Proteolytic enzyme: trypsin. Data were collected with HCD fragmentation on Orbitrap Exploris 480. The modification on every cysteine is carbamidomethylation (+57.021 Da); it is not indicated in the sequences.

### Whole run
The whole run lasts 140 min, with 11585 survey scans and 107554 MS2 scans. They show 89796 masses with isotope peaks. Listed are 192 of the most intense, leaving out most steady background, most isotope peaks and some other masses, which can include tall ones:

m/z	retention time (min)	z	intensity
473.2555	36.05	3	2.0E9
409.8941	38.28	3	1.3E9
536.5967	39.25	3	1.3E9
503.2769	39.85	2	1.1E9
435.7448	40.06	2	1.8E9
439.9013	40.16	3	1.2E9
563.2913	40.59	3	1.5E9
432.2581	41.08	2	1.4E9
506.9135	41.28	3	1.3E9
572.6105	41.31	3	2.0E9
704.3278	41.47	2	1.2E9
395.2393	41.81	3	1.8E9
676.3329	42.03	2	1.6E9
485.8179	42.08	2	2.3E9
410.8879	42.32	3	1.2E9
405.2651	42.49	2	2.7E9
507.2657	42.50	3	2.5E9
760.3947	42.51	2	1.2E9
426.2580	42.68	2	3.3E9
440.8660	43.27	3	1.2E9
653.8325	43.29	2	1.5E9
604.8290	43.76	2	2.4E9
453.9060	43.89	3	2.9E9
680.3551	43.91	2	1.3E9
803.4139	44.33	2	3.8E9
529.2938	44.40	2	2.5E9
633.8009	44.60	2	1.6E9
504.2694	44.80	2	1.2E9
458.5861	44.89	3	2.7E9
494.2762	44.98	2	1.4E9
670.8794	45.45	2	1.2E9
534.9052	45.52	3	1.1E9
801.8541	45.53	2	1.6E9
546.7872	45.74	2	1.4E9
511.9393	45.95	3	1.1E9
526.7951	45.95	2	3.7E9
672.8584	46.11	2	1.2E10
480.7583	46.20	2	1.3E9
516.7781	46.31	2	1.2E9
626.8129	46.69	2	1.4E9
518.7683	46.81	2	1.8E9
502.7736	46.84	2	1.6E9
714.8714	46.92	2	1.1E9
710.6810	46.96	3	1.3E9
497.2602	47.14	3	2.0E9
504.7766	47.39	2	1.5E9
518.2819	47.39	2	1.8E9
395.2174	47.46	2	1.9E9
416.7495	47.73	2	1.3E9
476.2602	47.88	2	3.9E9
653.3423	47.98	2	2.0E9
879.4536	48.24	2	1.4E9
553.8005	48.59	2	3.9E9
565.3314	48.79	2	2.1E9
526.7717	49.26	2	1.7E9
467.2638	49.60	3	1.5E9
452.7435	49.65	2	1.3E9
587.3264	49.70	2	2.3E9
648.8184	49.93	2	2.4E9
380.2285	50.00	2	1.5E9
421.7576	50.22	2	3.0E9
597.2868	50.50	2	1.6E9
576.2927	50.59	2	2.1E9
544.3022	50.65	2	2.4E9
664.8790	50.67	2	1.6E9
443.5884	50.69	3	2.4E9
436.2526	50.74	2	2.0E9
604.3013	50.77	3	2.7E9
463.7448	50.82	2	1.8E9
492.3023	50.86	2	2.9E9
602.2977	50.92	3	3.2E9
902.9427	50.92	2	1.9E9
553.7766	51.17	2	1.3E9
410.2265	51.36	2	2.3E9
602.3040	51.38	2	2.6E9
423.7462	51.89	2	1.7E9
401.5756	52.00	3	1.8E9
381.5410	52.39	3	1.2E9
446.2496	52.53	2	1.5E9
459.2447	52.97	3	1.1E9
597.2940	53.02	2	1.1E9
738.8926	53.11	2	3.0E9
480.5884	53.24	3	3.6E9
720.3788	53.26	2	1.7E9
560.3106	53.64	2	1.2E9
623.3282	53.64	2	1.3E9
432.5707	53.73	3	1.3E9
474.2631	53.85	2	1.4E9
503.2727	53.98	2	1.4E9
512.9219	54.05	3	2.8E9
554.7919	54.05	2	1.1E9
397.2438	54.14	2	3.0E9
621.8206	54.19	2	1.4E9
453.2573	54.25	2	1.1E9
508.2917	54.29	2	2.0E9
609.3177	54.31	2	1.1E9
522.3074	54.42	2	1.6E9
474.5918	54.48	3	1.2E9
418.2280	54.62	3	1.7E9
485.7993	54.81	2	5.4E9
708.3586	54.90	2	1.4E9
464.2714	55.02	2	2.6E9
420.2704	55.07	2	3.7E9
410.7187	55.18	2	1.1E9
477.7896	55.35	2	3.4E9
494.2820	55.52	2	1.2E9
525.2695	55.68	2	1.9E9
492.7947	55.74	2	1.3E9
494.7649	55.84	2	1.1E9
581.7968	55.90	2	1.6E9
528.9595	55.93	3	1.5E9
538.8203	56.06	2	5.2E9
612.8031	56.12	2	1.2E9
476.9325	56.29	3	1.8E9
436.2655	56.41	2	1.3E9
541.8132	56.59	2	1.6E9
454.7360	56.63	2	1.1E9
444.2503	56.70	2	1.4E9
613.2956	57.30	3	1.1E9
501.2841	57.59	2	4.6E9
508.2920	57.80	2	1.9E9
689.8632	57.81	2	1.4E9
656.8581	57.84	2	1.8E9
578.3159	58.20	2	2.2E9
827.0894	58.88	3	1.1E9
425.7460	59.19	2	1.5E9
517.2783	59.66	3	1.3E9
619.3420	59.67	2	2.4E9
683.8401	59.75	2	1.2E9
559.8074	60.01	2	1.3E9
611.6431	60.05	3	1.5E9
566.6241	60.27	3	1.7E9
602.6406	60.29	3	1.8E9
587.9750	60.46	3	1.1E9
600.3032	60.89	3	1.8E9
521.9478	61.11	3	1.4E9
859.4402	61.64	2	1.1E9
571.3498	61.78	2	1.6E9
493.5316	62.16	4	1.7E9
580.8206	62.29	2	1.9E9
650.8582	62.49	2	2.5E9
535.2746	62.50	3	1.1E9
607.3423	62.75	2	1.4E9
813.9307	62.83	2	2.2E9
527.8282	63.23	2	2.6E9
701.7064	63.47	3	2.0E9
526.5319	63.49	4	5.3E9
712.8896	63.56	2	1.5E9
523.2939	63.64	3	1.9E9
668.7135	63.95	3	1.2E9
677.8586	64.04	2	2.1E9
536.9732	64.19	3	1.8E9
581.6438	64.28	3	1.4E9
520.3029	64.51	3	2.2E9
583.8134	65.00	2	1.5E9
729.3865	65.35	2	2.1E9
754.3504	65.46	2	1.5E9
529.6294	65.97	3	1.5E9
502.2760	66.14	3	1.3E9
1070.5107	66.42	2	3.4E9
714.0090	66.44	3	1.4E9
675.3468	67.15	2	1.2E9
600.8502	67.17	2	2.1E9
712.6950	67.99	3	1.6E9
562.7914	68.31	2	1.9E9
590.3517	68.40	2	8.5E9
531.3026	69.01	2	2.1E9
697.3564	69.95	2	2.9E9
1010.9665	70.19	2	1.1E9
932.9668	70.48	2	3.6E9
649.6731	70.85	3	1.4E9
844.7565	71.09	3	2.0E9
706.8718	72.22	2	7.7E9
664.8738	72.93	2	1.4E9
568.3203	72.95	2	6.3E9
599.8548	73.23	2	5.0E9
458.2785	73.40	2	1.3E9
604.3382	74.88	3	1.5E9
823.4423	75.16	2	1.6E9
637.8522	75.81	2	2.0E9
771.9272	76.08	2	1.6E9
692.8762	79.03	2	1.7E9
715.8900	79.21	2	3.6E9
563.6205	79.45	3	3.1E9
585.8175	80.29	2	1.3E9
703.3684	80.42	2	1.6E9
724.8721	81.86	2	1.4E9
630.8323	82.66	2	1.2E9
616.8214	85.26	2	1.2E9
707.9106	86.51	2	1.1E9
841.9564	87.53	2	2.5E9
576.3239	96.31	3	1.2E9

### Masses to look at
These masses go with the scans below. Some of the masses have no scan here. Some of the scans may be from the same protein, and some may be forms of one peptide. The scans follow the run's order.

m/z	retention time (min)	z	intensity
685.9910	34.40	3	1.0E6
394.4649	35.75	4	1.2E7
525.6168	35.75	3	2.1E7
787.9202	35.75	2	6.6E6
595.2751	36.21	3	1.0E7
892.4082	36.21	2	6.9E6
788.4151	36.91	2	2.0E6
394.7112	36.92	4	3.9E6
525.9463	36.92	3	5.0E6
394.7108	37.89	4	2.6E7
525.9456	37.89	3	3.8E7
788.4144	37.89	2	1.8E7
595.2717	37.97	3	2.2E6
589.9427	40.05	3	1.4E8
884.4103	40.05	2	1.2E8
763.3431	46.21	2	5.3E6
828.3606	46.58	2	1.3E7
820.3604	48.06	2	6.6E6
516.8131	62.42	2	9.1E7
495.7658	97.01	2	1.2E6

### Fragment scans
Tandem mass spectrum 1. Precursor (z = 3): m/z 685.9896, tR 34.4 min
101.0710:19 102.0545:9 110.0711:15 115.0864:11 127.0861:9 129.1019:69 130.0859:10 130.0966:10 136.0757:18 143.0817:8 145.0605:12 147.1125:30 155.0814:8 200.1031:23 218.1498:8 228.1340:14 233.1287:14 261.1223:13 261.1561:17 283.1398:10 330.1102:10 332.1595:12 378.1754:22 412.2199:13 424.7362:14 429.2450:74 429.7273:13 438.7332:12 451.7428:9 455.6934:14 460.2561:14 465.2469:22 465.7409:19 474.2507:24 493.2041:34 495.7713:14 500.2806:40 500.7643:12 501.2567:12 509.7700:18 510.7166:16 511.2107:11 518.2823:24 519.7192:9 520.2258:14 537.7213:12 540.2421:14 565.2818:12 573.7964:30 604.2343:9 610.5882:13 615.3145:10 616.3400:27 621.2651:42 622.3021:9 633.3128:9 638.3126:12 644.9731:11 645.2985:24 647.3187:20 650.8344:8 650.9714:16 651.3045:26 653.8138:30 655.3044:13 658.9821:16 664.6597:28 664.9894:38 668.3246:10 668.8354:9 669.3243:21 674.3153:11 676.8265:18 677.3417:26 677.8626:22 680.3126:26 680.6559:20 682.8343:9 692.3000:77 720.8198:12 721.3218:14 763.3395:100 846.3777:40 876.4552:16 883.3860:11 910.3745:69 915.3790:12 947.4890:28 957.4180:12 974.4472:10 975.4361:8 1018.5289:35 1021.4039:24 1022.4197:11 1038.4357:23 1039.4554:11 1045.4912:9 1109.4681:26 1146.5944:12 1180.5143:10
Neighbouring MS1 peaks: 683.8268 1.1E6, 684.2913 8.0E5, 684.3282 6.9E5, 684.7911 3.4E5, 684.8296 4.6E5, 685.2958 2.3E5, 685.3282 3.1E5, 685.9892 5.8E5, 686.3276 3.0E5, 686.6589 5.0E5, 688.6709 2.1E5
Peptide: GSKKNTPYAAQM(+15.99)AAQDCAK
ID confidence: secure
Could also be: none
Peak annotations: imm. Q (101.0710) | internal-AA-CO (115.0864) | y1-H2O (129.1019) | y1-NH3 (130.0859) | imm. Y (136.0757) | internal-AA (143.0817) | b2 (145.0605) | y1 (147.1125) | internal-AQ (200.1031) | y2 (218.1498) | internal-PY-CO (233.1287) | internal-PY (261.1223) | internal-PYA (332.1595) | y3 (378.1754) | b8-H2O++ (429.7273) | b8++ (438.7332) | y8++ (455.6934) | b9-H2O++ (465.2469) | b9-NH3++ (465.7409) | b9++ (474.2507) | y4 (493.2041) | b10-H2O++ (500.7643) | b10-NH3++ (501.2567) | b10++ (509.7700) | y9-H2O++ (510.7166) | y9-NH3++ (511.2107) | y9++ (519.7192) | b11-NH3++ (565.2818) | b11++ (573.7964) | y5-NH3 (604.2343) | b6 (616.3400) | y5 (621.2651) | b12-H2O++ (638.3126) | b12++ (647.3187) | precursor-CH4SO+++ (664.6597) | precursor-CH4SO+++ 13C (664.9894) | b13-NH3++ (674.3153) | precursor-NH3+++ (680.3126) | b13++ (682.8343) | y6 (692.3000) | y13++ (720.8198) | y13++ 13C (721.3218) | y7 (763.3395) | y8-CH4SO (846.3777) | b8 (876.4552) | y8 (910.3745) | b9 (947.4890) | b10 (1018.5289) | y9-NH3 (1021.4039) | y9 (1038.4357) | y10 (1109.4681) | b11 (1146.5944) | y11 (1180.5143)

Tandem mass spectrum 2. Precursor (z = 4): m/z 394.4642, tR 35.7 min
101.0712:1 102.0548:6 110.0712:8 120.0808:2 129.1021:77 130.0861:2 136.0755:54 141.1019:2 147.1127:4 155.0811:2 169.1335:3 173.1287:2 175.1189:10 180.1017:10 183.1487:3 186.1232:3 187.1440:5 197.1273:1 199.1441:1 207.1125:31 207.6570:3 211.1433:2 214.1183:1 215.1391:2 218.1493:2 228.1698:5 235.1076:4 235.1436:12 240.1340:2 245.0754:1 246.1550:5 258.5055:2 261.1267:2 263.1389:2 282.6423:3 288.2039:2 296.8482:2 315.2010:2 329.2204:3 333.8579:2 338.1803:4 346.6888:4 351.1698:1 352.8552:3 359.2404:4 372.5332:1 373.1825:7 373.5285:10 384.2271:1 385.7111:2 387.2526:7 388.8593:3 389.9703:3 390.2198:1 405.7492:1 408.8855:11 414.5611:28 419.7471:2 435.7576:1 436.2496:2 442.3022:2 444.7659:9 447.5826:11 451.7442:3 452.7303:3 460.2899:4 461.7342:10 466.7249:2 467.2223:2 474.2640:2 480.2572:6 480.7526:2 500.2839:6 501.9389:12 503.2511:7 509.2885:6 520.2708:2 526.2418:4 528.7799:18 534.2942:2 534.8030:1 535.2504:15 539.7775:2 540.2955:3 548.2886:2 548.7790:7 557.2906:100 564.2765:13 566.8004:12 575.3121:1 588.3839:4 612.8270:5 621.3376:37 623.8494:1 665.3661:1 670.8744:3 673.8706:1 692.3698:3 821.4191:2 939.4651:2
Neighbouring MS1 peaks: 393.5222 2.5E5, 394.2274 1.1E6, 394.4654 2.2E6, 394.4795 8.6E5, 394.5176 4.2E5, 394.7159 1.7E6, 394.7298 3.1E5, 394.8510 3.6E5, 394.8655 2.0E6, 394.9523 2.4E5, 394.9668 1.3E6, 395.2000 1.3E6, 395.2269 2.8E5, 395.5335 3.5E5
Peptide: AYVKGPGNGRESAIR
ID confidence: secure
Could also be: none
Peak annotations: imm. E (102.0548) | imm. Y (136.0755) | internal-GP (155.0811) | y1 (175.1189) | internal-KG (186.1232) | a2 (207.1125) | internal-VK (228.1698) | b2 (235.1076) | internal-YV-CO (235.1436) | internal-YV (263.1389) | y2 (288.2039) | y10+++ (352.8552) | y3 (359.2404) | internal-RES (373.1825) | y12+++ (414.5611) | y13+++ (447.5826) | y8++ (451.7442) | y9++ (480.2572) | y14+++ (501.9389) | y10-NH3++ (520.2708) | y10++ (528.7799) | y11-H2O++ (548.2886) | y11-NH3++ (548.7790) | y11++ (557.2906) | y5 (575.3121) | y12-NH3++ (612.8270) | y12++ (621.3376) | y13++ (670.8744)
Another precursor seems to contribute: LM(+15.99)TEKPEYR (3+), giving b2 (261.1267) | y2 (338.1803) | y3 (467.2223) | y4 (564.2765) | y5 (692.3698) | y6 (821.4191)

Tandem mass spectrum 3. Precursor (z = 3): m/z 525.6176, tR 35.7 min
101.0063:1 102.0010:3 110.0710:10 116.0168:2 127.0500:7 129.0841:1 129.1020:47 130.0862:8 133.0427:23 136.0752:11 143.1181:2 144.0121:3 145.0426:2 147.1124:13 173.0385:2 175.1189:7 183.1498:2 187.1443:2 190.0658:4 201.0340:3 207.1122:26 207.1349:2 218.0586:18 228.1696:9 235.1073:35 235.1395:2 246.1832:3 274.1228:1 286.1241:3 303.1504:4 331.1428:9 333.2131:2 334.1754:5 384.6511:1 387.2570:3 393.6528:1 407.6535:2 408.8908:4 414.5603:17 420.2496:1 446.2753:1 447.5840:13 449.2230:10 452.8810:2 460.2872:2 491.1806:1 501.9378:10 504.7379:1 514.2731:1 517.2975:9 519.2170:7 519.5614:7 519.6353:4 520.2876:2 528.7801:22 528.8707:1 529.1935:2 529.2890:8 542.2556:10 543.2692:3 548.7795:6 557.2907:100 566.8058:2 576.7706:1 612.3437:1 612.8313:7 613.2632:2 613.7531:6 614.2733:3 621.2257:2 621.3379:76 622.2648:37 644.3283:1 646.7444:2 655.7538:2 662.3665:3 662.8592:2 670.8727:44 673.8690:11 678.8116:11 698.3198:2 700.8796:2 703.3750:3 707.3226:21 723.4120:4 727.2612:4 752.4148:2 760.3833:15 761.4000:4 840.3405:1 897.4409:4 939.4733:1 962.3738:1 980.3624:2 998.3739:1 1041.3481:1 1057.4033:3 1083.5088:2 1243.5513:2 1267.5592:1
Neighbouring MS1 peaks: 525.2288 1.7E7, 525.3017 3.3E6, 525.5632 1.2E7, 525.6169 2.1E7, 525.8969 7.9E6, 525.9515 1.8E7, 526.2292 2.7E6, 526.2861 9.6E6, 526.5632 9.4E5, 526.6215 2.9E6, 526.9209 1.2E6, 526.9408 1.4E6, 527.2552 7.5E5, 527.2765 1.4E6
Same neutral mass as scan 2, in a different charge state and at about the same time. Shared peaks include scan 2's y1, y10++, y11++, y12++, y12+++, y13++, y13+++ and y14+++.
Peptide: AYVKGPGNGRESAIR
ID confidence: secure
Could also be: none
Peak annotations: imm. Y (136.0752) | y1 (175.1189) | a2 (207.1122) | internal-VK (228.1696) | b2 (235.1073) | b3 (334.1754) | y12+++ (414.5603) | y4 (446.2753) | y13+++ (447.5840) | y14+++ (501.9378) | y10++ (528.7801) | y11-NH3++ (548.7795) | y11++ (557.2907) | y12-NH3++ (612.8313) | y12++ (621.3379) | b13++ (644.3283) | y13++ (670.8727)
Another precursor seems to contribute: CGICGEHGGEPSSVK (3+), giving y1 (147.1124) | b2 (218.0586) | y2 (246.1832) | b3 (331.1428) | y3 (333.2131) | y5 (517.2975) | y8 (760.3833) | y9 (897.4409) | y11 (1083.5088)

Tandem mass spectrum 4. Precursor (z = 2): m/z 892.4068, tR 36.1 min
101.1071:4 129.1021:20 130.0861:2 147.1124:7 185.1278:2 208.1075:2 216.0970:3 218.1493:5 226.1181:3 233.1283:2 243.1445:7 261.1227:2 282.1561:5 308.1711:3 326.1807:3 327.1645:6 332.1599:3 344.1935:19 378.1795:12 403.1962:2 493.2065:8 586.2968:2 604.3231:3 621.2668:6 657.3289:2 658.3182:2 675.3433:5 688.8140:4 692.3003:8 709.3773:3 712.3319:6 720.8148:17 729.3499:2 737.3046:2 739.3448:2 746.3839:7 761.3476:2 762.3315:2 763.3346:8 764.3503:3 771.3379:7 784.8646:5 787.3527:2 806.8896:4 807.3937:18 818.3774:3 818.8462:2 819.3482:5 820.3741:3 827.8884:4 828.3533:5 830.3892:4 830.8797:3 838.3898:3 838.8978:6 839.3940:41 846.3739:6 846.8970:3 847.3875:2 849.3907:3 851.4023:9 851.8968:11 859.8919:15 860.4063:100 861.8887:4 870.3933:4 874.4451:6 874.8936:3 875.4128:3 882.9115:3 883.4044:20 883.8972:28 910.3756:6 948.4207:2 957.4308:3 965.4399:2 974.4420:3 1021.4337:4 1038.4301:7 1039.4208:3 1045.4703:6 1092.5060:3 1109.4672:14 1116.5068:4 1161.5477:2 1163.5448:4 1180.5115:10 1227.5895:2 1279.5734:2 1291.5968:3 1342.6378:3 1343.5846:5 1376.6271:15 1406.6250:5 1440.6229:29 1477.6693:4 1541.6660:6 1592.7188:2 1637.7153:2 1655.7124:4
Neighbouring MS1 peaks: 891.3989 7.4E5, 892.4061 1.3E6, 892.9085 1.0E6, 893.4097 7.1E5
Relative to scan 1, the neutral mass is about 272.15 Da lighter. Recurring here: scan 1's y5, y6, y7, y8, y9, y10, y11 and y13++. Shifted by that mass: scan 1's b6 to 344.1935 (b3 here), b9 to 675.3433 (b6 here), b10 to 746.3839 (b7 here), b11 to 874.4451 (b8 here).
Peptide: KNTPYAAQM(+15.99)AAQDCAK
ID confidence: secure
Could also be: none
Peak annotations: a1 (101.1071) | y1-H2O (129.1021) | y1-NH3 (130.0861) | y1 (147.1124) | internal-NT (216.0970) | y2 (218.1493) | b2-NH3 (226.1181) | internal-PY-CO (233.1283) | b2 (243.1445) | internal-PY (261.1227) | b3-H2O (326.1807) | b3-NH3 (327.1645) | internal-PYA (332.1599) | b3 (344.1935) | y3 (378.1795) | internal-PYAA (403.1962) | y4 (493.2065) | b5-H2O (586.2968) | y5 (621.2668) | b6-H2O (657.3289) | b6-NH3 (658.3182) | b6 (675.3433) | y13-CH4SO++ (688.8140) | y6 (692.3003) | y13++ (720.8148) | b7-NH3 (729.3499) | b7 (746.3839) | y14-H2O++ (762.3315) | y7 (763.3346) | y14++ (771.3379) | b15++ (819.3482) | y15++ (828.3533) | y8-CH4SO (846.3739) | precursor-CH4SO++ (860.4063) | b8 (874.4451) | precursor-H2O++ (883.4044) | precursor-NH3++ (883.8972) | y8 (910.3756) | y9 (1038.4301) | y10-CH4SO (1045.4703) | b10 (1092.5060) | y10 (1109.4672) | y11-CH4SO (1116.5068) | b11 (1163.5448) | y11 (1180.5115) | y12-CH4SO (1279.5734) | b12 (1291.5968) | b13-CH4SO (1342.6378) | y12 (1343.5846) | y13-CH4SO (1376.6271) | b13 (1406.6250) | y13 (1440.6229) | y14-CH4SO (1477.6693) | y14 (1541.6660) | b15 (1637.7153) | y15 (1655.7124)

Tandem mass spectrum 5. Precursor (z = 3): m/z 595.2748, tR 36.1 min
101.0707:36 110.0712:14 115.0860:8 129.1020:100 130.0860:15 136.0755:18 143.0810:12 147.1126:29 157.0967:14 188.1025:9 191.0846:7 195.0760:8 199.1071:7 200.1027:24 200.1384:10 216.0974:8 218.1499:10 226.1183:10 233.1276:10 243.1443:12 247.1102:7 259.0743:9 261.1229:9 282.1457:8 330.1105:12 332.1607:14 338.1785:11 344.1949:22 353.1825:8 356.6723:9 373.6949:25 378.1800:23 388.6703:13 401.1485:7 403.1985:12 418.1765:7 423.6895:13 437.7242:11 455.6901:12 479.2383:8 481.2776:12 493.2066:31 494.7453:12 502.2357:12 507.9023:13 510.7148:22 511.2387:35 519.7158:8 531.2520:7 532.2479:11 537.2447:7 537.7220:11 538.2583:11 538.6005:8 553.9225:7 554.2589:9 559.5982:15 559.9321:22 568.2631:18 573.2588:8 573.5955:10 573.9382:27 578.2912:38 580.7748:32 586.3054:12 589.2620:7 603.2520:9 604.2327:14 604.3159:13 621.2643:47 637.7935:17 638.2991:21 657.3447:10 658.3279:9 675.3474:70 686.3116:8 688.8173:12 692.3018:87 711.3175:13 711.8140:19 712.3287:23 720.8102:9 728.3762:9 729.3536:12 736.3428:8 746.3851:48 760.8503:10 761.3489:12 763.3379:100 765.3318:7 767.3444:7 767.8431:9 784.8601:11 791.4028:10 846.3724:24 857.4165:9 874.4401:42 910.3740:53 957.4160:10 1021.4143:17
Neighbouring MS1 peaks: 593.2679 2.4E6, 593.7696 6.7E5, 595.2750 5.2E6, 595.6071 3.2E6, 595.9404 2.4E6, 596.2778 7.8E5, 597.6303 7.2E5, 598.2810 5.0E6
Same neutral mass as scan 4, at another charge and at about the same time. Shared peaks include that scan's y2, y3, y4, y5, y6, y7, y8 and y13++.
Peptide: KNTPYAAQM(+15.99)AAQDCAK
ID confidence: secure
Could also be: none
Peak annotations: imm. Q (101.0707) | internal-AA-CO (115.0860) | y1-H2O (129.1020) | y1-NH3 (130.0860) | imm. Y (136.0755) | internal-AA (143.0810) | y1 (147.1126) | internal-NT-CO (188.1025) | internal-TP (199.1071) | internal-AQ (200.1027) | y2-H2O (200.1384) | internal-NT (216.0974) | y2 (218.1499) | b2-NH3 (226.1183) | internal-PY-CO (233.1276) | b2 (243.1443) | y4++ (247.1102) | internal-PY (261.1229) | internal-PYA (332.1607) | b6++ (338.1785) | b3 (344.1949) | b7++ (373.6949) | y3 (378.1800) | internal-PYAA (403.1985) | internal-AAQM(+15.99) (418.1765) | y8-CH4SO++ (423.6895) | b8++ (437.7242) | y8++ (455.6901) | y4 (493.2066) | b9-H2O++ (502.2357) | y9-H2O++ (510.7148) | b9++ (511.2387) | y9++ (519.7158) | internal-PYAAQ (531.2520) | precursor-CH4SO+++ (573.9382) | y5-H2O (603.2520) | y5-NH3 (604.2327) | y5 (621.2643) | b12-NH3++ (637.7935) | b12-NH3++ 13C (638.2991) | b6 (675.3474) | y13-CH4SO++ (688.8173) | y6 (692.3018) | y13-H2O++ (711.8140) | y13++ (720.8102) | b7-H2O (728.3762) | b7-NH3 (729.3536) | b7 (746.3851) | y7 (763.3379) | y8-CH4SO (846.3724) | b8-NH3 (857.4165) | b8 (874.4401) | y8 (910.3740) | y9-NH3 (1021.4143)

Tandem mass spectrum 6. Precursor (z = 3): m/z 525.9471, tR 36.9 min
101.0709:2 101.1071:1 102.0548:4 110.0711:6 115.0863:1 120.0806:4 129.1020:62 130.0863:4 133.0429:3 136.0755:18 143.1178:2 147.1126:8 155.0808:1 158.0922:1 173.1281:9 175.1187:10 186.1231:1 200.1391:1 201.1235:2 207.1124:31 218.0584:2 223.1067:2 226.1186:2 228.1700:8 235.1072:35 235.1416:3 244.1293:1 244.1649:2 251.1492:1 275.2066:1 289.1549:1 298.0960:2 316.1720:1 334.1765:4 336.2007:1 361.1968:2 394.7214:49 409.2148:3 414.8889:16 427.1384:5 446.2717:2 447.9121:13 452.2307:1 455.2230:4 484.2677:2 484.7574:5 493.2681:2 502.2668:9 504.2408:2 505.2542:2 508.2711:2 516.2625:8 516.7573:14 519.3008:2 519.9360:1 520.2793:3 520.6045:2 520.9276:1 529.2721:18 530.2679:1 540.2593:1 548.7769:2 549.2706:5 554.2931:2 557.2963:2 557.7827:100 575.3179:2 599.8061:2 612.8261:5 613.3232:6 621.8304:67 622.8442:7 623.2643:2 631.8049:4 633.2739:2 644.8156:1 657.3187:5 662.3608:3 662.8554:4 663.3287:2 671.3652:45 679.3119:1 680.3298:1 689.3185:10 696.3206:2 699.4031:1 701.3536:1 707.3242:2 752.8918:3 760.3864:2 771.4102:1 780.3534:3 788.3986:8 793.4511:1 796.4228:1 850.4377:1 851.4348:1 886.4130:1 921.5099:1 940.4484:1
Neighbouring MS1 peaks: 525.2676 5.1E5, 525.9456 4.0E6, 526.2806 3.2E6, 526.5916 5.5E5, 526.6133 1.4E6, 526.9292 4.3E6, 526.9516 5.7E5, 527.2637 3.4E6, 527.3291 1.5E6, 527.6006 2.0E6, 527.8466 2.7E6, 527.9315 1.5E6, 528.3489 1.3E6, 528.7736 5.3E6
Compared with scan 3, this peptide measures about 0.99 Da heavier. Recurring here: scan 3's b2, b3, y1 and y4. Moved by the same mass, divided by the ion's charge: scan 3's b13++ to 644.8156, y10++ to 529.2721, y11++ to 557.7827, y12++ to 621.8304, y12+++ to 414.8889.
Peptide: AYVKGPGN(+0.98)GRESAIR
ID confidence: secure
Could also be: none
Peak annotations: imm. K (101.1071) | imm. E (102.0548) | imm. Y (136.0755) | internal-GP (155.0808) | y1-NH3 (158.0922) | y1 (175.1187) | internal-KG (186.1231) | a2 (207.1124) | internal-VK (228.1700) | b2 (235.1072) | b3 (334.1765) | y7++ (394.7214) | y12+++ (414.8889) | y4 (446.2717) | y13+++ (447.9121) | y8++ (452.2307) | b5-NH3 (502.2668) | precursor-H2O+++ (519.9360) | y10++ (529.2721) | y11-H2O++ (548.7769) | y11-NH3++ (549.2706) | y11++ (557.7827) | y5 (575.3179) | y12-H2O++ (612.8261) | y12-NH3++ (613.3232) | y12++ (621.8304) | b13++ (644.8156) | y13-H2O++ (662.3608) | y13-NH3++ (662.8554) | y13++ (671.3652) | b14++ (701.3536) | y14++ (752.8918) | y7-NH3 (771.4102) | b8 (788.3986)

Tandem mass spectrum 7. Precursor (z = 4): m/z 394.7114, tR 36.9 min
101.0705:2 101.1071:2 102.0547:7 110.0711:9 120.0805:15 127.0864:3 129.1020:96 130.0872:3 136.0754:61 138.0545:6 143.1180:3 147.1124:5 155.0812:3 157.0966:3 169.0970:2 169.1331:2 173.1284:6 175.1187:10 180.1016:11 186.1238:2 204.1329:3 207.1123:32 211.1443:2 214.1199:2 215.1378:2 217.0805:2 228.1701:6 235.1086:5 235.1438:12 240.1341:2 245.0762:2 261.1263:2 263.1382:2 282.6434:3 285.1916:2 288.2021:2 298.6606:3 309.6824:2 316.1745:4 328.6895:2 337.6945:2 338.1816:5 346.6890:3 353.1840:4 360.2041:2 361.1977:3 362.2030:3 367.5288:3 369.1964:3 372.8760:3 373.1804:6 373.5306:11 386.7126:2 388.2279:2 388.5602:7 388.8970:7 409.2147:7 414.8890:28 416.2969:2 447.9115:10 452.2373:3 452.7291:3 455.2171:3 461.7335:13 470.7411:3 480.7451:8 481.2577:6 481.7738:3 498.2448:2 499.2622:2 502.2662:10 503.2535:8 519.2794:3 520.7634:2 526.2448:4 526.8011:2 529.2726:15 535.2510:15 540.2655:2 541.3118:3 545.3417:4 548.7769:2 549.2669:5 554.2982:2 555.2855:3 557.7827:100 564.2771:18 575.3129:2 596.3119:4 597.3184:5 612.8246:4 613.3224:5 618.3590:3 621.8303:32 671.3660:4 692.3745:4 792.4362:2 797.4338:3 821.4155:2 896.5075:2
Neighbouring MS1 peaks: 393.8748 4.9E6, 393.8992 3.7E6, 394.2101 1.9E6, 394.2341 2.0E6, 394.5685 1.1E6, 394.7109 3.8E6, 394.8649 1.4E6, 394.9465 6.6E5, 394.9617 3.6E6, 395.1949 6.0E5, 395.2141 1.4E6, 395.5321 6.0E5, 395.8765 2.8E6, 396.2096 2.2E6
Same neutral mass as scan 6, in a different charge state and at about the same time. Shared peaks include that scan's y5, y8++, y10++, y11++, y12++, y12+++, y13++ and y13+++.
Peptide: AYVKGPGN(+0.98)GRESAIR
ID confidence: probable
Could also be: none
Peak annotations: imm. K (101.1071) | imm. E (102.0547) | internal-GP-CO (127.0864) | imm. Y (136.0754) | internal-GP (155.0812) | y1 (175.1187) | internal-KG (186.1238) | a2 (207.1123) | internal-ES (217.0805) | internal-VK (228.1701) | b2 (235.1086) | internal-YV-CO (235.1438) | internal-YV (263.1382) | internal-VKG (285.1916) | y2 (288.2021) | y10+++ (353.1840) | internal-RES (373.1804) | y12+++ (414.8890) | y13+++ (447.9115) | y8++ (452.2373) | y9++ (480.7451) | y14+++ (502.2662) | y10-NH3++ (520.7634) | y10++ (529.2726) | y11-H2O++ (548.7769) | y11-NH3++ (549.2669) | y11++ (557.7827) | y5 (575.3129) | y12-H2O++ (612.8246) | y12-NH3++ (613.3224) | y12++ (621.8303) | y13++ (671.3660)

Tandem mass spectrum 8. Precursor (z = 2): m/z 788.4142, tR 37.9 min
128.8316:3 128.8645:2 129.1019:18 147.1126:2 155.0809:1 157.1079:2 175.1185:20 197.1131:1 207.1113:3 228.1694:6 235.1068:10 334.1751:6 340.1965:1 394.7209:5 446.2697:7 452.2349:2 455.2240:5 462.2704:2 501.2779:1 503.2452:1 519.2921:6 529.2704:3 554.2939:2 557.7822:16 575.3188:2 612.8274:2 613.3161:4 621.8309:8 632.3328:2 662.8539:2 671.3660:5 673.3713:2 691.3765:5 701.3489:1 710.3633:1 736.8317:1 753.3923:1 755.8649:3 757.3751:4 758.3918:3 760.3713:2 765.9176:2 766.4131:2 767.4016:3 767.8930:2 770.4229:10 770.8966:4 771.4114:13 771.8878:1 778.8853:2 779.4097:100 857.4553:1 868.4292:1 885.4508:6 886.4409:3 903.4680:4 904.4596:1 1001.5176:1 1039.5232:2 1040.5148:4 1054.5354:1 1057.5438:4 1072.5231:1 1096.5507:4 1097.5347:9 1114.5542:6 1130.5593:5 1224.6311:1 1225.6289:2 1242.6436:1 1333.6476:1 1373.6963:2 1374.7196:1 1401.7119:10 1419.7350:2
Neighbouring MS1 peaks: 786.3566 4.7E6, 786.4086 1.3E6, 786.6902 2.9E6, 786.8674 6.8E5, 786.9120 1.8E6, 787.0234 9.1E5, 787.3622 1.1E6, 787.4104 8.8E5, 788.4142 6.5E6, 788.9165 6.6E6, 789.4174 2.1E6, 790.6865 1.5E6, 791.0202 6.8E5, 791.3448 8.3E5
Same neutral mass as scan 7, at another charge. Recurring here: that scan's b2, y1, y5, y8++, y10++, y11++, y12++ and y13++.
Peptide: AYVKGPGN(+0.98)GRESAIR
ID confidence: secure
Could also be: none
Peak annotations: internal-GP (155.0809) | y1-H2O (157.1079) | y1 (175.1185) | a2 (207.1113) | internal-VK (228.1694) | b2 (235.1068) | b3 (334.1751) | internal-KGPG (340.1965) | y7++ (394.7209) | y4 (446.2697) | y8++ (452.2349) | b4 (462.2704) | b5-H2O (501.2779) | b5 (519.2921) | y10++ (529.2704) | y11++ (557.7822) | y5 (575.3188) | y12-H2O++ (612.8274) | y12-NH3++ (613.3161) | y12++ (621.8309) | y13-NH3++ (662.8539) | y13++ (671.3660) | b7 (673.3713) | b14++ (701.3489) | y7-H2O (770.4229) | y7-NH3 (771.4114) | precursor-H2O++ (779.4097) | y8-H2O (885.4508) | y8-NH3 (886.4409) | y8 (903.4680) | b10 (1001.5176) | y10-H2O (1039.5232) | y10-NH3 (1040.5148) | y10 (1057.5438) | y11-H2O (1096.5507) | y11-NH3 (1097.5347) | y11 (1114.5542) | b11 (1130.5593) | y12-H2O (1224.6311) | y12-NH3 (1225.6289) | y12 (1242.6436) | b14 (1401.7119)

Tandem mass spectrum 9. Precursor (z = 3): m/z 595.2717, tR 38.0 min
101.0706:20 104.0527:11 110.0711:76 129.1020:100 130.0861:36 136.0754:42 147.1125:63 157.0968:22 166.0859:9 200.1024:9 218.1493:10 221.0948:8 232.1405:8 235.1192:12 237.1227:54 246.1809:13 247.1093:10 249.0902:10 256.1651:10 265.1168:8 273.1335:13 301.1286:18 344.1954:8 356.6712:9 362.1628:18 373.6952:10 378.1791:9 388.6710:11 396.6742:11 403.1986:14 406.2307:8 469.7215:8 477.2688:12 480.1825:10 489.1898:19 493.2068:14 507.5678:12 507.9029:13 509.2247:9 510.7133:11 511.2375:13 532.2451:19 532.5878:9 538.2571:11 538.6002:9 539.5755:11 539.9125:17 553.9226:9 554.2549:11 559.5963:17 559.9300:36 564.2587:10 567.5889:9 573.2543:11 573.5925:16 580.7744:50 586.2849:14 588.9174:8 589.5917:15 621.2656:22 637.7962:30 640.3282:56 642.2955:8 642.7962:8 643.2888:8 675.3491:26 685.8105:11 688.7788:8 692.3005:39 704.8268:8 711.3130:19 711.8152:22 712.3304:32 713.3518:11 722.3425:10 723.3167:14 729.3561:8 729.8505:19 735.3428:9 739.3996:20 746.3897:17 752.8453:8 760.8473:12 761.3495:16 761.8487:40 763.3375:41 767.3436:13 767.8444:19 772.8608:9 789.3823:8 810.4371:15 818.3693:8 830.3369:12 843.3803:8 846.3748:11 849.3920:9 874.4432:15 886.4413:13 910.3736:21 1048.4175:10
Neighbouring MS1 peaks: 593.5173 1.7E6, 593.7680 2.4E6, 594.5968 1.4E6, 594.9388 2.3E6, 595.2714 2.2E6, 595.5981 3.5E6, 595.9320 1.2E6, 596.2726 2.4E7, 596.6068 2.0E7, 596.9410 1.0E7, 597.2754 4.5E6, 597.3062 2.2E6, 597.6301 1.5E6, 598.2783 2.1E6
Same neutral mass as scan 4, in a different charge state, but 2 min later. Recurring here: that scan's y1, y2, y3, y4, y5, y6, y7 and y8.
Peptide: KNTPYAAQM(+15.99)AAQDCAK
ID confidence: secure
Could also be: none
Peak annotations: imm. Q (101.0706) | imm. M (104.0527) | y1-H2O (129.1020) | y1-NH3 (130.0861) | imm. Y (136.0754) | y1 (147.1125) | y2 (218.1493) | y4++ (247.1093) | b3 (344.1954) | b7++ (373.6952) | y3 (378.1791) | internal-PYAA (403.1986) | y4 (493.2068) | y9-H2O++ (510.7133) | b9++ (511.2375) | precursor-NH3+++ (589.5917) | y5 (621.2656) | b12-NH3++ (637.7962) | b6 (675.3491) | y6 (692.3005) | y13-H2O++ (711.8152) | b7-NH3 (729.3561) | b7 (746.3897) | y7 (763.3375) | y8-CH4SO (846.3748) | b8 (874.4432) | y8 (910.3736)

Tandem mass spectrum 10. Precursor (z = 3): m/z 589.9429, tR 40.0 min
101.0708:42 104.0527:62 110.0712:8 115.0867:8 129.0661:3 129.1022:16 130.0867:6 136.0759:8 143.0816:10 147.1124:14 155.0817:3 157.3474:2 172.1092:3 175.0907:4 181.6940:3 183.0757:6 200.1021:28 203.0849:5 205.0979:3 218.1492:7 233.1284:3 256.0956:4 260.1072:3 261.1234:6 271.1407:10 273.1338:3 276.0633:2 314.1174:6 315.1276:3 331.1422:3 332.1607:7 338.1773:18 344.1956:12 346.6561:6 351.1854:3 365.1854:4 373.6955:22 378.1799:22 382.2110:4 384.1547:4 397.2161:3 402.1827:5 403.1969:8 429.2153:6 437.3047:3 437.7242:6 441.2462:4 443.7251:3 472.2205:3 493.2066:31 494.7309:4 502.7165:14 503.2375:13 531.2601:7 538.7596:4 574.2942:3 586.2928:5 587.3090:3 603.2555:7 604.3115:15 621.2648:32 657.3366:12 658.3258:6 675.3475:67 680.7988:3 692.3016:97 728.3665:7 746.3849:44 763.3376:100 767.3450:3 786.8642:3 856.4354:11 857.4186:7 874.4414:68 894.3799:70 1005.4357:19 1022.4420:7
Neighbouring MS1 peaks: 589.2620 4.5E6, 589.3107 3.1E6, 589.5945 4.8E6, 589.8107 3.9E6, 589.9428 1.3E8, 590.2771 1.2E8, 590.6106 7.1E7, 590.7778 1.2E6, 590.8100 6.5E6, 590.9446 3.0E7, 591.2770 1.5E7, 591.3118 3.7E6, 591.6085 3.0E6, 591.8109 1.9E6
Against scan 9, this peptide measures about 15.99 Da lighter. Recurring here: scan 9's b8, y1, y2, y3, y4, y5, y6 and y7. Shifted by that mass, divided by the ion's charge: that scan's b9++ to 503.2375, y8 to 894.3799.
Peptide: KNTPYAAQMAAQDCAK
ID confidence: secure
Could also be: none
Peak annotations: imm. Q (101.0708) | imm. M (104.0527) | internal-AA-CO (115.0867) | y1-H2O (129.1022) | y1-NH3 (130.0867) | imm. Y (136.0759) | internal-AA (143.0816) | y1 (147.1124) | internal-AQ-CO (172.1092) | internal-MA-CO (175.0907) | internal-AQ (200.1021) | internal-MA (203.0849) | y2 (218.1492) | internal-PY-CO (233.1284) | internal-QM (260.1072) | internal-PY (261.1234) | internal-AAQ (271.1407) | internal-DC (276.0633) | internal-AQD (315.1276) | internal-AQM (331.1422) | internal-PYA (332.1607) | b6++ (338.1773) | b3 (344.1956) | y6++ (346.6561) | b7-NH3++ (365.1854) | b7++ (373.6955) | y3 (378.1799) | internal-AAQM (402.1827) | internal-PYAA (403.1969) | b8-NH3++ (429.2153) | b8++ (437.7242) | b4 (441.2462) | y4 (493.2066) | b9-NH3++ (494.7309) | y9-H2O++ (502.7165) | b9++ (503.2375) | b10++ (538.7596) | b5-H2O (586.2928) | y5-H2O (603.2555) | b5 (604.3115) | y5 (621.2648) | b6-H2O (657.3366) | b6-NH3 (658.3258) | b6 (675.3475) | y6 (692.3016) | b7-H2O (728.3665) | b7 (746.3849) | y7 (763.3376) | b8-H2O (856.4354) | b8-NH3 (857.4186) | b8 (874.4414) | y8 (894.3799) | y9 (1022.4420)

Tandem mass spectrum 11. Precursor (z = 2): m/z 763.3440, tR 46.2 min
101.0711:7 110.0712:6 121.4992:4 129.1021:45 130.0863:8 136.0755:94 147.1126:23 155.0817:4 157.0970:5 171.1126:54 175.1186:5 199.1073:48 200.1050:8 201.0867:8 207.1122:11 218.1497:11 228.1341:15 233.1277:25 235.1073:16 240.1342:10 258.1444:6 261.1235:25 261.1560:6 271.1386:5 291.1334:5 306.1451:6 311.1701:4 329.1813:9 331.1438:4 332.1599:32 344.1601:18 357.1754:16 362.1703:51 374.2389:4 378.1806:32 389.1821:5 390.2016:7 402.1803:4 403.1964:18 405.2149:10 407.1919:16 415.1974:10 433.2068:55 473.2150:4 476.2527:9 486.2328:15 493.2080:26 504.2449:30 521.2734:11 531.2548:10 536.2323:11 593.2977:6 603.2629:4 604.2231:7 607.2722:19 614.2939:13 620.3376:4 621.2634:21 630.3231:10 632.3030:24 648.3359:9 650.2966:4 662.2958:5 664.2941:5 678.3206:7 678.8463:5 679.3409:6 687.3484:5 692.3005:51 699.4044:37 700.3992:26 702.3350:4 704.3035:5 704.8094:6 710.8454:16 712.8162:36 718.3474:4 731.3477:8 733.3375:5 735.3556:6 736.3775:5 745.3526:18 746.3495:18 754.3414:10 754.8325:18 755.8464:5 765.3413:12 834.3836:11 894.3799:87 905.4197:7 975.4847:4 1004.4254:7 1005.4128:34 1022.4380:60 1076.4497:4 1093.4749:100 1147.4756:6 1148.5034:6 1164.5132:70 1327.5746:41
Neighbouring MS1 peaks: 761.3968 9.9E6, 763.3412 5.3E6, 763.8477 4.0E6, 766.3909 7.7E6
Compared with scan 10, this peptide measures about 242.13 Da lighter. Recurring here: scan 10's y1, y2, y3, y4, y5, y6, y8 and y9. Shifted by that mass: that scan's b4 to 199.1073 (b2 here), b5 to 362.1703 (b3 here), b6 to 433.2068 (b4 here), b7 to 504.2449 (b5 here), b8 to 632.3030 (b6 here).
Peptide: TPYAAQMAAQDCAK
ID confidence: secure
Could also be: none
Peak annotations: imm. Q (101.0711) | y1-H2O (129.1021) | y1-NH3 (130.0863) | imm. Y (136.0755) | y1 (147.1126) | a2 (171.1126) | b2 (199.1073) | internal-YA-CO (207.1122) | y2 (218.1497) | internal-PY-CO (233.1277) | internal-YA (235.1073) | internal-PY (261.1235) | internal-AAQ (271.1386) | internal-YAA (306.1451) | internal-AQM (331.1438) | internal-PYA (332.1599) | b3-H2O (344.1601) | b3 (362.1703) | y3 (378.1806) | internal-AAQM (402.1803) | internal-PYAA (403.1964) | a4 (405.2149) | b4-H2O (415.1974) | b4 (433.2068) | a5 (476.2527) | b5-H2O (486.2328) | y4 (493.2080) | b5 (504.2449) | internal-PYAAQ (531.2548) | b6-H2O (614.2939) | y5 (621.2634) | b6 (632.3030) | internal-PYAAQM (662.2958) | y12++ (664.2941) | y6 (692.3005) | y13-NH3++ (704.3035) | y13-NH3++ 13C (704.8094) | y13++ (712.8162) | precursor-H2O++ (754.3414) | precursor-NH3++ (754.8325) | b8 (834.3836) | y8 (894.3799) | b9 (905.4197) | y9-H2O (1004.4254) | y9-NH3 (1005.4128) | y9 (1022.4380) | y10-NH3 (1076.4497) | y10 (1093.4749) | y11-NH3 (1147.4756) | b11 (1148.5034) | y11 (1164.5132) | y12 (1327.5746)

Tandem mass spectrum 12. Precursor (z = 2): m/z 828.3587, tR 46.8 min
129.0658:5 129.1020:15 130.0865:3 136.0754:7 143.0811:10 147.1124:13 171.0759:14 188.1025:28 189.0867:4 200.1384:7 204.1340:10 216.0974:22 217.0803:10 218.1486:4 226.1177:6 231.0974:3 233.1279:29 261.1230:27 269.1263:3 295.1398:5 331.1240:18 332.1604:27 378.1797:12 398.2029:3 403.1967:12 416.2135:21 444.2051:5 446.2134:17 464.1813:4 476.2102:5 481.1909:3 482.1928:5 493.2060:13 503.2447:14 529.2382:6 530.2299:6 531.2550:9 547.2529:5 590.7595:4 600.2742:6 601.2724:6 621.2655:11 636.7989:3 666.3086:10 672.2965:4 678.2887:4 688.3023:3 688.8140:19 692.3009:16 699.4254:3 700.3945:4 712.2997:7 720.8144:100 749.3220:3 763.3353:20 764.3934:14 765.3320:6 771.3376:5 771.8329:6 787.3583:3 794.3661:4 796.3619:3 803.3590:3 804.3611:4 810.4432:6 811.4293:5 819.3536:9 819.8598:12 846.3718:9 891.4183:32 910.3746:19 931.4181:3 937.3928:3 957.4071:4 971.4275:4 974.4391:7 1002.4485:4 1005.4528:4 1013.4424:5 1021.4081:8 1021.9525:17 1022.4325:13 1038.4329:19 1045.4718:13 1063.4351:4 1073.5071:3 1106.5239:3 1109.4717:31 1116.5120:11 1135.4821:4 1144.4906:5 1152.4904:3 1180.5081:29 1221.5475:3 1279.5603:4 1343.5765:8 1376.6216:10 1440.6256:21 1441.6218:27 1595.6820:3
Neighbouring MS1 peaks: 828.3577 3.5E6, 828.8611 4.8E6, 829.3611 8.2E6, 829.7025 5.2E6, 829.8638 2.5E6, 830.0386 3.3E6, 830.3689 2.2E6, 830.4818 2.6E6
Against scan 9, the neutral mass is about 128.09 Da lighter. Shared peaks include scan 9's y1, y2, y3, y4, y5, y6, y7 and y8. Shifted by that mass: scan 9's b6 to 547.2529 (b5 here).
Peptide: NTPYAAQM(+15.99)AAQDCAK
ID confidence: secure
Could also be: none
Peak annotations: y1-H2O (129.1020) | y1-NH3 (130.0865) | imm. Y (136.0754) | internal-AA (143.0811) | y1 (147.1124) | a2 (188.1025) | y2-H2O (200.1384) | b2 (216.0974) | y2 (218.1486) | internal-PY-CO (233.1279) | internal-PY (261.1230) | b3-H2O (295.1398) | internal-PYA (332.1604) | y3 (378.1797) | internal-PYAA (403.1967) | b4 (476.2102) | y4 (493.2060) | b5-H2O (529.2382) | internal-PYAAQ (531.2550) | b5 (547.2529) | y11++ (590.7595) | b6-H2O (600.2742) | y5 (621.2655) | internal-PYAAQM(+15.99) (678.2887) | y13-CH4SO++ (688.8140) | y6 (692.3009) | y13-NH3++ (712.2997) | y13++ (720.8144) | y7 (763.3353) | y14++ (771.3376) | y14++ 13C (771.8329) | precursor-CH4SO++ (796.3619) | precursor-H2O++ (819.3536) | precursor-H2O++ 13C (819.8598) | y8-CH4SO (846.3718) | y8 (910.3746) | y9-CH4SO (974.4391) | y9-NH3 (1021.4081) | y9 (1038.4329) | y10-CH4SO (1045.4718) | y10 (1109.4717) | y11-CH4SO (1116.5120) | y11 (1180.5081) | y12 (1343.5765) | y13-CH4SO (1376.6216) | y13 (1440.6256) | y13 13C (1441.6218)

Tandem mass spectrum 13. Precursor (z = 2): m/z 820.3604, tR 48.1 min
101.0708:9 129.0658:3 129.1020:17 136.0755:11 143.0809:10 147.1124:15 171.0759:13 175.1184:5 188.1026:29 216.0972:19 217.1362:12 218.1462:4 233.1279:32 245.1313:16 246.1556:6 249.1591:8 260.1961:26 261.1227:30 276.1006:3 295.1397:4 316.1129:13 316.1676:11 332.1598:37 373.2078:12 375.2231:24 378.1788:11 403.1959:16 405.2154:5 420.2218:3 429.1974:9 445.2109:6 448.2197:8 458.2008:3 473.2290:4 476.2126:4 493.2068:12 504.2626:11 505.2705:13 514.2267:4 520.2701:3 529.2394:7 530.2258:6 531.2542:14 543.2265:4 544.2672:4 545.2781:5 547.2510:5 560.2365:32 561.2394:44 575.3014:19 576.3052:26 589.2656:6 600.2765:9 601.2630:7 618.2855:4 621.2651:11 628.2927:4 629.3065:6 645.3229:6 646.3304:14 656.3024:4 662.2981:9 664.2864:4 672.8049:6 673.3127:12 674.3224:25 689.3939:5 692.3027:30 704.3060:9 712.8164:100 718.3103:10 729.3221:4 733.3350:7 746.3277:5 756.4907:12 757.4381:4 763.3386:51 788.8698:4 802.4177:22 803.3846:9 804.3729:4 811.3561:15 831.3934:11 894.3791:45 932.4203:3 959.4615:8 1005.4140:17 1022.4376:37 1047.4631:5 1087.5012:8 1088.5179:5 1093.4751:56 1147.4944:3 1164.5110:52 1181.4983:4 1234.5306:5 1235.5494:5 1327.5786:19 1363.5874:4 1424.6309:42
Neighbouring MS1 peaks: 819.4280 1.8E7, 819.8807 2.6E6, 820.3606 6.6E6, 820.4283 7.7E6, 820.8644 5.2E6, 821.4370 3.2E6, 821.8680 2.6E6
Relative to scan 12, the neutral mass is about 16.00 Da lighter. Shared peaks include that scan's b4, b5, y1, y3, y4, y5, y6 and y7. Shifted by that mass: that scan's y8 to 894.3791, y9 to 1022.4376, y10 to 1093.4751, y11 to 1164.5110, y12 to 1327.5786.
Peptide: NTPYAAQMAAQDCAK
ID confidence: secure
Could also be: none
Peak annotations: imm. Q (101.0708) | y1-H2O (129.1020) | imm. Y (136.0755) | internal-AA (143.0809) | y1 (147.1124) | a2 (188.1026) | b2 (216.0972) | internal-PY-CO (233.1279) | internal-PY (261.1227) | b3-H2O (295.1397) | internal-PYA (332.1598) | y3 (378.1788) | internal-PYAA (403.1959) | a4 (448.2197) | b4-H2O (458.2008) | b4 (476.2126) | y4 (493.2068) | b5-H2O (529.2394) | b5-NH3 (530.2258) | internal-PYAAQ (531.2542) | b5 (547.2510) | b6-H2O (600.2765) | b6-NH3 (601.2630) | b6 (618.2855) | y5 (621.2651) | internal-PYAAQM (662.2981) | y12++ (664.2864) | y6 (692.3027) | y13-NH3++ (704.3060) | y13++ (712.8164) | b7-NH3 (729.3221) | y7 (763.3386) | precursor-H2O++ (811.3561) | y8 (894.3791) | y9-NH3 (1005.4140) | y9 (1022.4376) | y10 (1093.4751) | y11-NH3 (1147.4944) | y11 (1164.5110) | y12 (1327.5786) | y13 (1424.6309)

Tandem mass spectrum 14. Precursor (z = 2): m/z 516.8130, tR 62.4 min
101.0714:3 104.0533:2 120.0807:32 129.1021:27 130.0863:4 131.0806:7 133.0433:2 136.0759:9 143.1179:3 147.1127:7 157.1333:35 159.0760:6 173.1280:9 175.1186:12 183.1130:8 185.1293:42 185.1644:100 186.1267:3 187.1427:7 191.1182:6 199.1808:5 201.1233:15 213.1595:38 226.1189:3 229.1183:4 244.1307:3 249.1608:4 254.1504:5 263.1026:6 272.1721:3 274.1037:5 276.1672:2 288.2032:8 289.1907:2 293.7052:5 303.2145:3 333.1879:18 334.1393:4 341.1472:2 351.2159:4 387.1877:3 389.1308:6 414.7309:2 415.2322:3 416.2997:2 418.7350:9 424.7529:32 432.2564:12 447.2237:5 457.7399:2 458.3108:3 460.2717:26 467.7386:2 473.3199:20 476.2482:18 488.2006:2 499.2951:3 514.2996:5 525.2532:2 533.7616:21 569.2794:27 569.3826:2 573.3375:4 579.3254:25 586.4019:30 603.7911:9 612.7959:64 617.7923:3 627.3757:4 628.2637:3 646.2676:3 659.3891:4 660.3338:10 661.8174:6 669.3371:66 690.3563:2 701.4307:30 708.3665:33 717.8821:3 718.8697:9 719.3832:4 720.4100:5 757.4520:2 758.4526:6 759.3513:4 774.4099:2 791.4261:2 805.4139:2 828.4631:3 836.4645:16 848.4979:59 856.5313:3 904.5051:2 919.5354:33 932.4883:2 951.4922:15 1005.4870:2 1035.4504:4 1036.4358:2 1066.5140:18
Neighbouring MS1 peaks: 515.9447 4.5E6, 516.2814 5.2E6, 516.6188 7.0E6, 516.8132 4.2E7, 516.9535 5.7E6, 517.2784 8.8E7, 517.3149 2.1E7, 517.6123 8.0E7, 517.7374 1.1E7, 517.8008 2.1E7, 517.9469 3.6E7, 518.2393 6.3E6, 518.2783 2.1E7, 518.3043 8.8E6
Peptide: IAFDLGLRK
ID confidence: secure
Could also be: none
Peak annotations: imm. F (120.0807) | y1-H2O (129.1021) | y1-NH3 (130.0863) | y1 (147.1127) | a2 (157.1333) | b2 (185.1293) | y5++ (293.7052) | y2 (303.2145) | internal-AFD (334.1393) | y6++ (351.2159) | y3 (416.2997) | y7++ (424.7529) | b4 (447.2237) | y8++ (460.2717) | y4 (473.3199) | y5-NH3 (569.3826) | y5 (586.4019) | y6 (701.4307) | y7 (848.4979) | y8 (919.5354)
Another precursor seems to contribute: LVLSADDKEFVGTR (3+), giving y1 (175.1186) | b2 (213.1595) | y2 (276.1672) | y3 (333.1879) | y4 (432.2564) | y5 (579.3254) | y6 (708.3665) | y7 (836.4645) | y8 (951.4922) | y9 (1066.5140)

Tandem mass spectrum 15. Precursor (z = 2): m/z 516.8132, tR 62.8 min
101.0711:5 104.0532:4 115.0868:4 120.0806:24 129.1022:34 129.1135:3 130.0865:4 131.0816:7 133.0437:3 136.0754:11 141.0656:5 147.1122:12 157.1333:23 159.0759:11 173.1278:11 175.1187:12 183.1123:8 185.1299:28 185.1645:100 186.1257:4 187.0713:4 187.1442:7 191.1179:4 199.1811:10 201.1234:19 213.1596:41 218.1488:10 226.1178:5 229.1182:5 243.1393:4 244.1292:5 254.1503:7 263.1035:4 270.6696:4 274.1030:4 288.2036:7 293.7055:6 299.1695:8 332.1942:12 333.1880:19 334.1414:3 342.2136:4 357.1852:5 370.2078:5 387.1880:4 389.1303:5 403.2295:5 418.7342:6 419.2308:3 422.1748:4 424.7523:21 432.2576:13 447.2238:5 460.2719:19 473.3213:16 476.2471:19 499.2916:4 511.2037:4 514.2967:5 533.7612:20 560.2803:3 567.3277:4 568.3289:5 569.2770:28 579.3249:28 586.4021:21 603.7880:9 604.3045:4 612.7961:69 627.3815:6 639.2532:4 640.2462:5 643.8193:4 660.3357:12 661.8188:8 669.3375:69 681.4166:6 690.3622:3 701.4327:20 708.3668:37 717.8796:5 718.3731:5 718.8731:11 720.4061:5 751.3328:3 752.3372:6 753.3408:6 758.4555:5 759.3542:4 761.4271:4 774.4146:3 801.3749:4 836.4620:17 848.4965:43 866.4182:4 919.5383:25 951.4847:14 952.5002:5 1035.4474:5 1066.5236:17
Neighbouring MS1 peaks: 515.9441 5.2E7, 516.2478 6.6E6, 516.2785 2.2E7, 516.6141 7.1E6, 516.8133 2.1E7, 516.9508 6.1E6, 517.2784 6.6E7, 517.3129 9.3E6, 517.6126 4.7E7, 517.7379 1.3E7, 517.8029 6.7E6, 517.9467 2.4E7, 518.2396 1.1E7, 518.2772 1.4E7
Same precursor as scan 14 and at about the same time. The peaks in common include that scan's y4, y5, y5++, y6, y7, y7++, y8 and y8++.
Peptide: IAFDLGLRK
ID confidence: secure
Could also be: none
Peak annotations: imm. F (120.0806) | y1-H2O (129.1022) | imm. R (129.1135) | y1-NH3 (130.0865) | y1 (147.1122) | a2 (157.1333) | b2 (185.1299) | y5++ (293.7055) | b3 (332.1942) | internal-AFD (334.1414) | y6-H2O++ (342.2136) | a4 (419.2308) | y7++ (424.7523) | b4 (447.2238) | y8++ (460.2719) | y4 (473.3213) | y5 (586.4021) | y6 (701.4327) | y7 (848.4965) | y8 (919.5383)
Another precursor seems to contribute: LVLSADDKEFVGTR (3+), giving y1 (175.1187) | b2 (213.1596) | y3 (333.1880) | y4 (432.2576) | y5 (579.3249) | y6 (708.3668) | y7 (836.4620) | y8 (951.4847) | y9 (1066.5236)

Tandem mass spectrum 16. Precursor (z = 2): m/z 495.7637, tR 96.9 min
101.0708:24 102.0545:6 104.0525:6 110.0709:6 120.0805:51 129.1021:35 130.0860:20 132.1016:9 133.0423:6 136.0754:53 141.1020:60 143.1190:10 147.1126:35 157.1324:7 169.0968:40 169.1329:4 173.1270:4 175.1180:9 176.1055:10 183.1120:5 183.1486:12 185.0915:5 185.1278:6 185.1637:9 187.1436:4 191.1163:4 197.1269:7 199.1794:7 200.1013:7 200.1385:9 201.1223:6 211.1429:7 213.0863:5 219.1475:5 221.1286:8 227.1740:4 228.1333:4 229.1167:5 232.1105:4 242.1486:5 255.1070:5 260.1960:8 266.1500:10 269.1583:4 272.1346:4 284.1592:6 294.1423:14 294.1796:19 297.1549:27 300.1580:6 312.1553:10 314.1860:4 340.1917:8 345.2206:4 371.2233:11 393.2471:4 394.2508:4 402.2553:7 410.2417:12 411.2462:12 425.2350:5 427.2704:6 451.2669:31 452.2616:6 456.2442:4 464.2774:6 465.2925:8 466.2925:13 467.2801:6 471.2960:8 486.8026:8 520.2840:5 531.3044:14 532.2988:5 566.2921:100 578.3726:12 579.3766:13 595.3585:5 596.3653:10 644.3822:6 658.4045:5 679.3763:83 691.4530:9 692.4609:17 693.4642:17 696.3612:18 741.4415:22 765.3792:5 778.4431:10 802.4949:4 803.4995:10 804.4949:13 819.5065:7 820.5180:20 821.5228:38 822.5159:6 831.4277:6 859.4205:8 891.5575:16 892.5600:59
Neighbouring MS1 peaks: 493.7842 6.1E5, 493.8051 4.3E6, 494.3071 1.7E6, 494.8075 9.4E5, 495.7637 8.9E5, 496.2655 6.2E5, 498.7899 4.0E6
Peptide: (-17.03)-QTVLNGTFK
ID confidence: uncertain
Could also be: none
Peak annotations: imm. Q (101.0708) | imm. F (120.0805) | y1-H2O (129.1021) | y1-NH3 (130.0860) | y1 (147.1126) | a2 (185.0915) | b2 (213.0863) | a3 (284.1592) | b3-H2O (294.1423) | y2 (294.1796) | b3 (312.1553) | y6++ (340.1917) | b4 (425.2350) | y5 (566.2921) | y6 (679.3763) | y7 (778.4431)

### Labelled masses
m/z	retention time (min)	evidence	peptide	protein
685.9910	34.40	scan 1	GSKKNTPYAAQM(+15.99)AAQDCAK	rpsK
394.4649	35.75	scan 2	AYVKGPGNGRESAIR	rpsK
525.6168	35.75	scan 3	AYVKGPGNGRESAIR	rpsK
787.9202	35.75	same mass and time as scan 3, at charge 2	AYVKGPGNGRESAIR	rpsK
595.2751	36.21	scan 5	KNTPYAAQM(+15.99)AAQDCAK	rpsK
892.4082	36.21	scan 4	KNTPYAAQM(+15.99)AAQDCAK	rpsK
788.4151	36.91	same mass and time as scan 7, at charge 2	AYVKGPGN(+0.98)GRESAIR	rpsK
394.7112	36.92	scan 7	AYVKGPGN(+0.98)GRESAIR	rpsK
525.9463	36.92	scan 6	AYVKGPGN(+0.98)GRESAIR	rpsK
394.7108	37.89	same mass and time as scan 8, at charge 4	AYVKGPGN(+0.98)GRESAIR	rpsK
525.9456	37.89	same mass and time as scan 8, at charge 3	AYVKGPGN(+0.98)GRESAIR	rpsK
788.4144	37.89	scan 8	AYVKGPGN(+0.98)GRESAIR	rpsK
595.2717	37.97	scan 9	KNTPYAAQM(+15.99)AAQDCAK	rpsK
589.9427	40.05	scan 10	KNTPYAAQMAAQDCAK	rpsK
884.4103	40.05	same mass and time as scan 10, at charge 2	KNTPYAAQMAAQDCAK	rpsK
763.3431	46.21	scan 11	TPYAAQMAAQDCAK	rpsK
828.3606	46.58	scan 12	NTPYAAQM(+15.99)AAQDCAK	rpsK
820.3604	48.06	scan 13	NTPYAAQMAAQDCAK	rpsK
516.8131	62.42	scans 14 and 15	IAFDLGLRK	rpsK
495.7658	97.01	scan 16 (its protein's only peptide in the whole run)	(-17.03)-QTVLNGTFK (only a guess)	DUF1566 domain-containing protein (A0A412JRS3), if the peptide is right (rests on one peptide)

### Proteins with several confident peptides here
- Scans 1, 2, 3, 4, 5, 6, 7, 8, 9, 10, 11, 12, 13, 14 and 15: 6 peptides of Small ribosomal subunit protein uS11 (rpsK, Q8A4A0, Bacteroides thetaiotaomicron). These scans cover residues 54-81 and 84-98 of its 129 residues.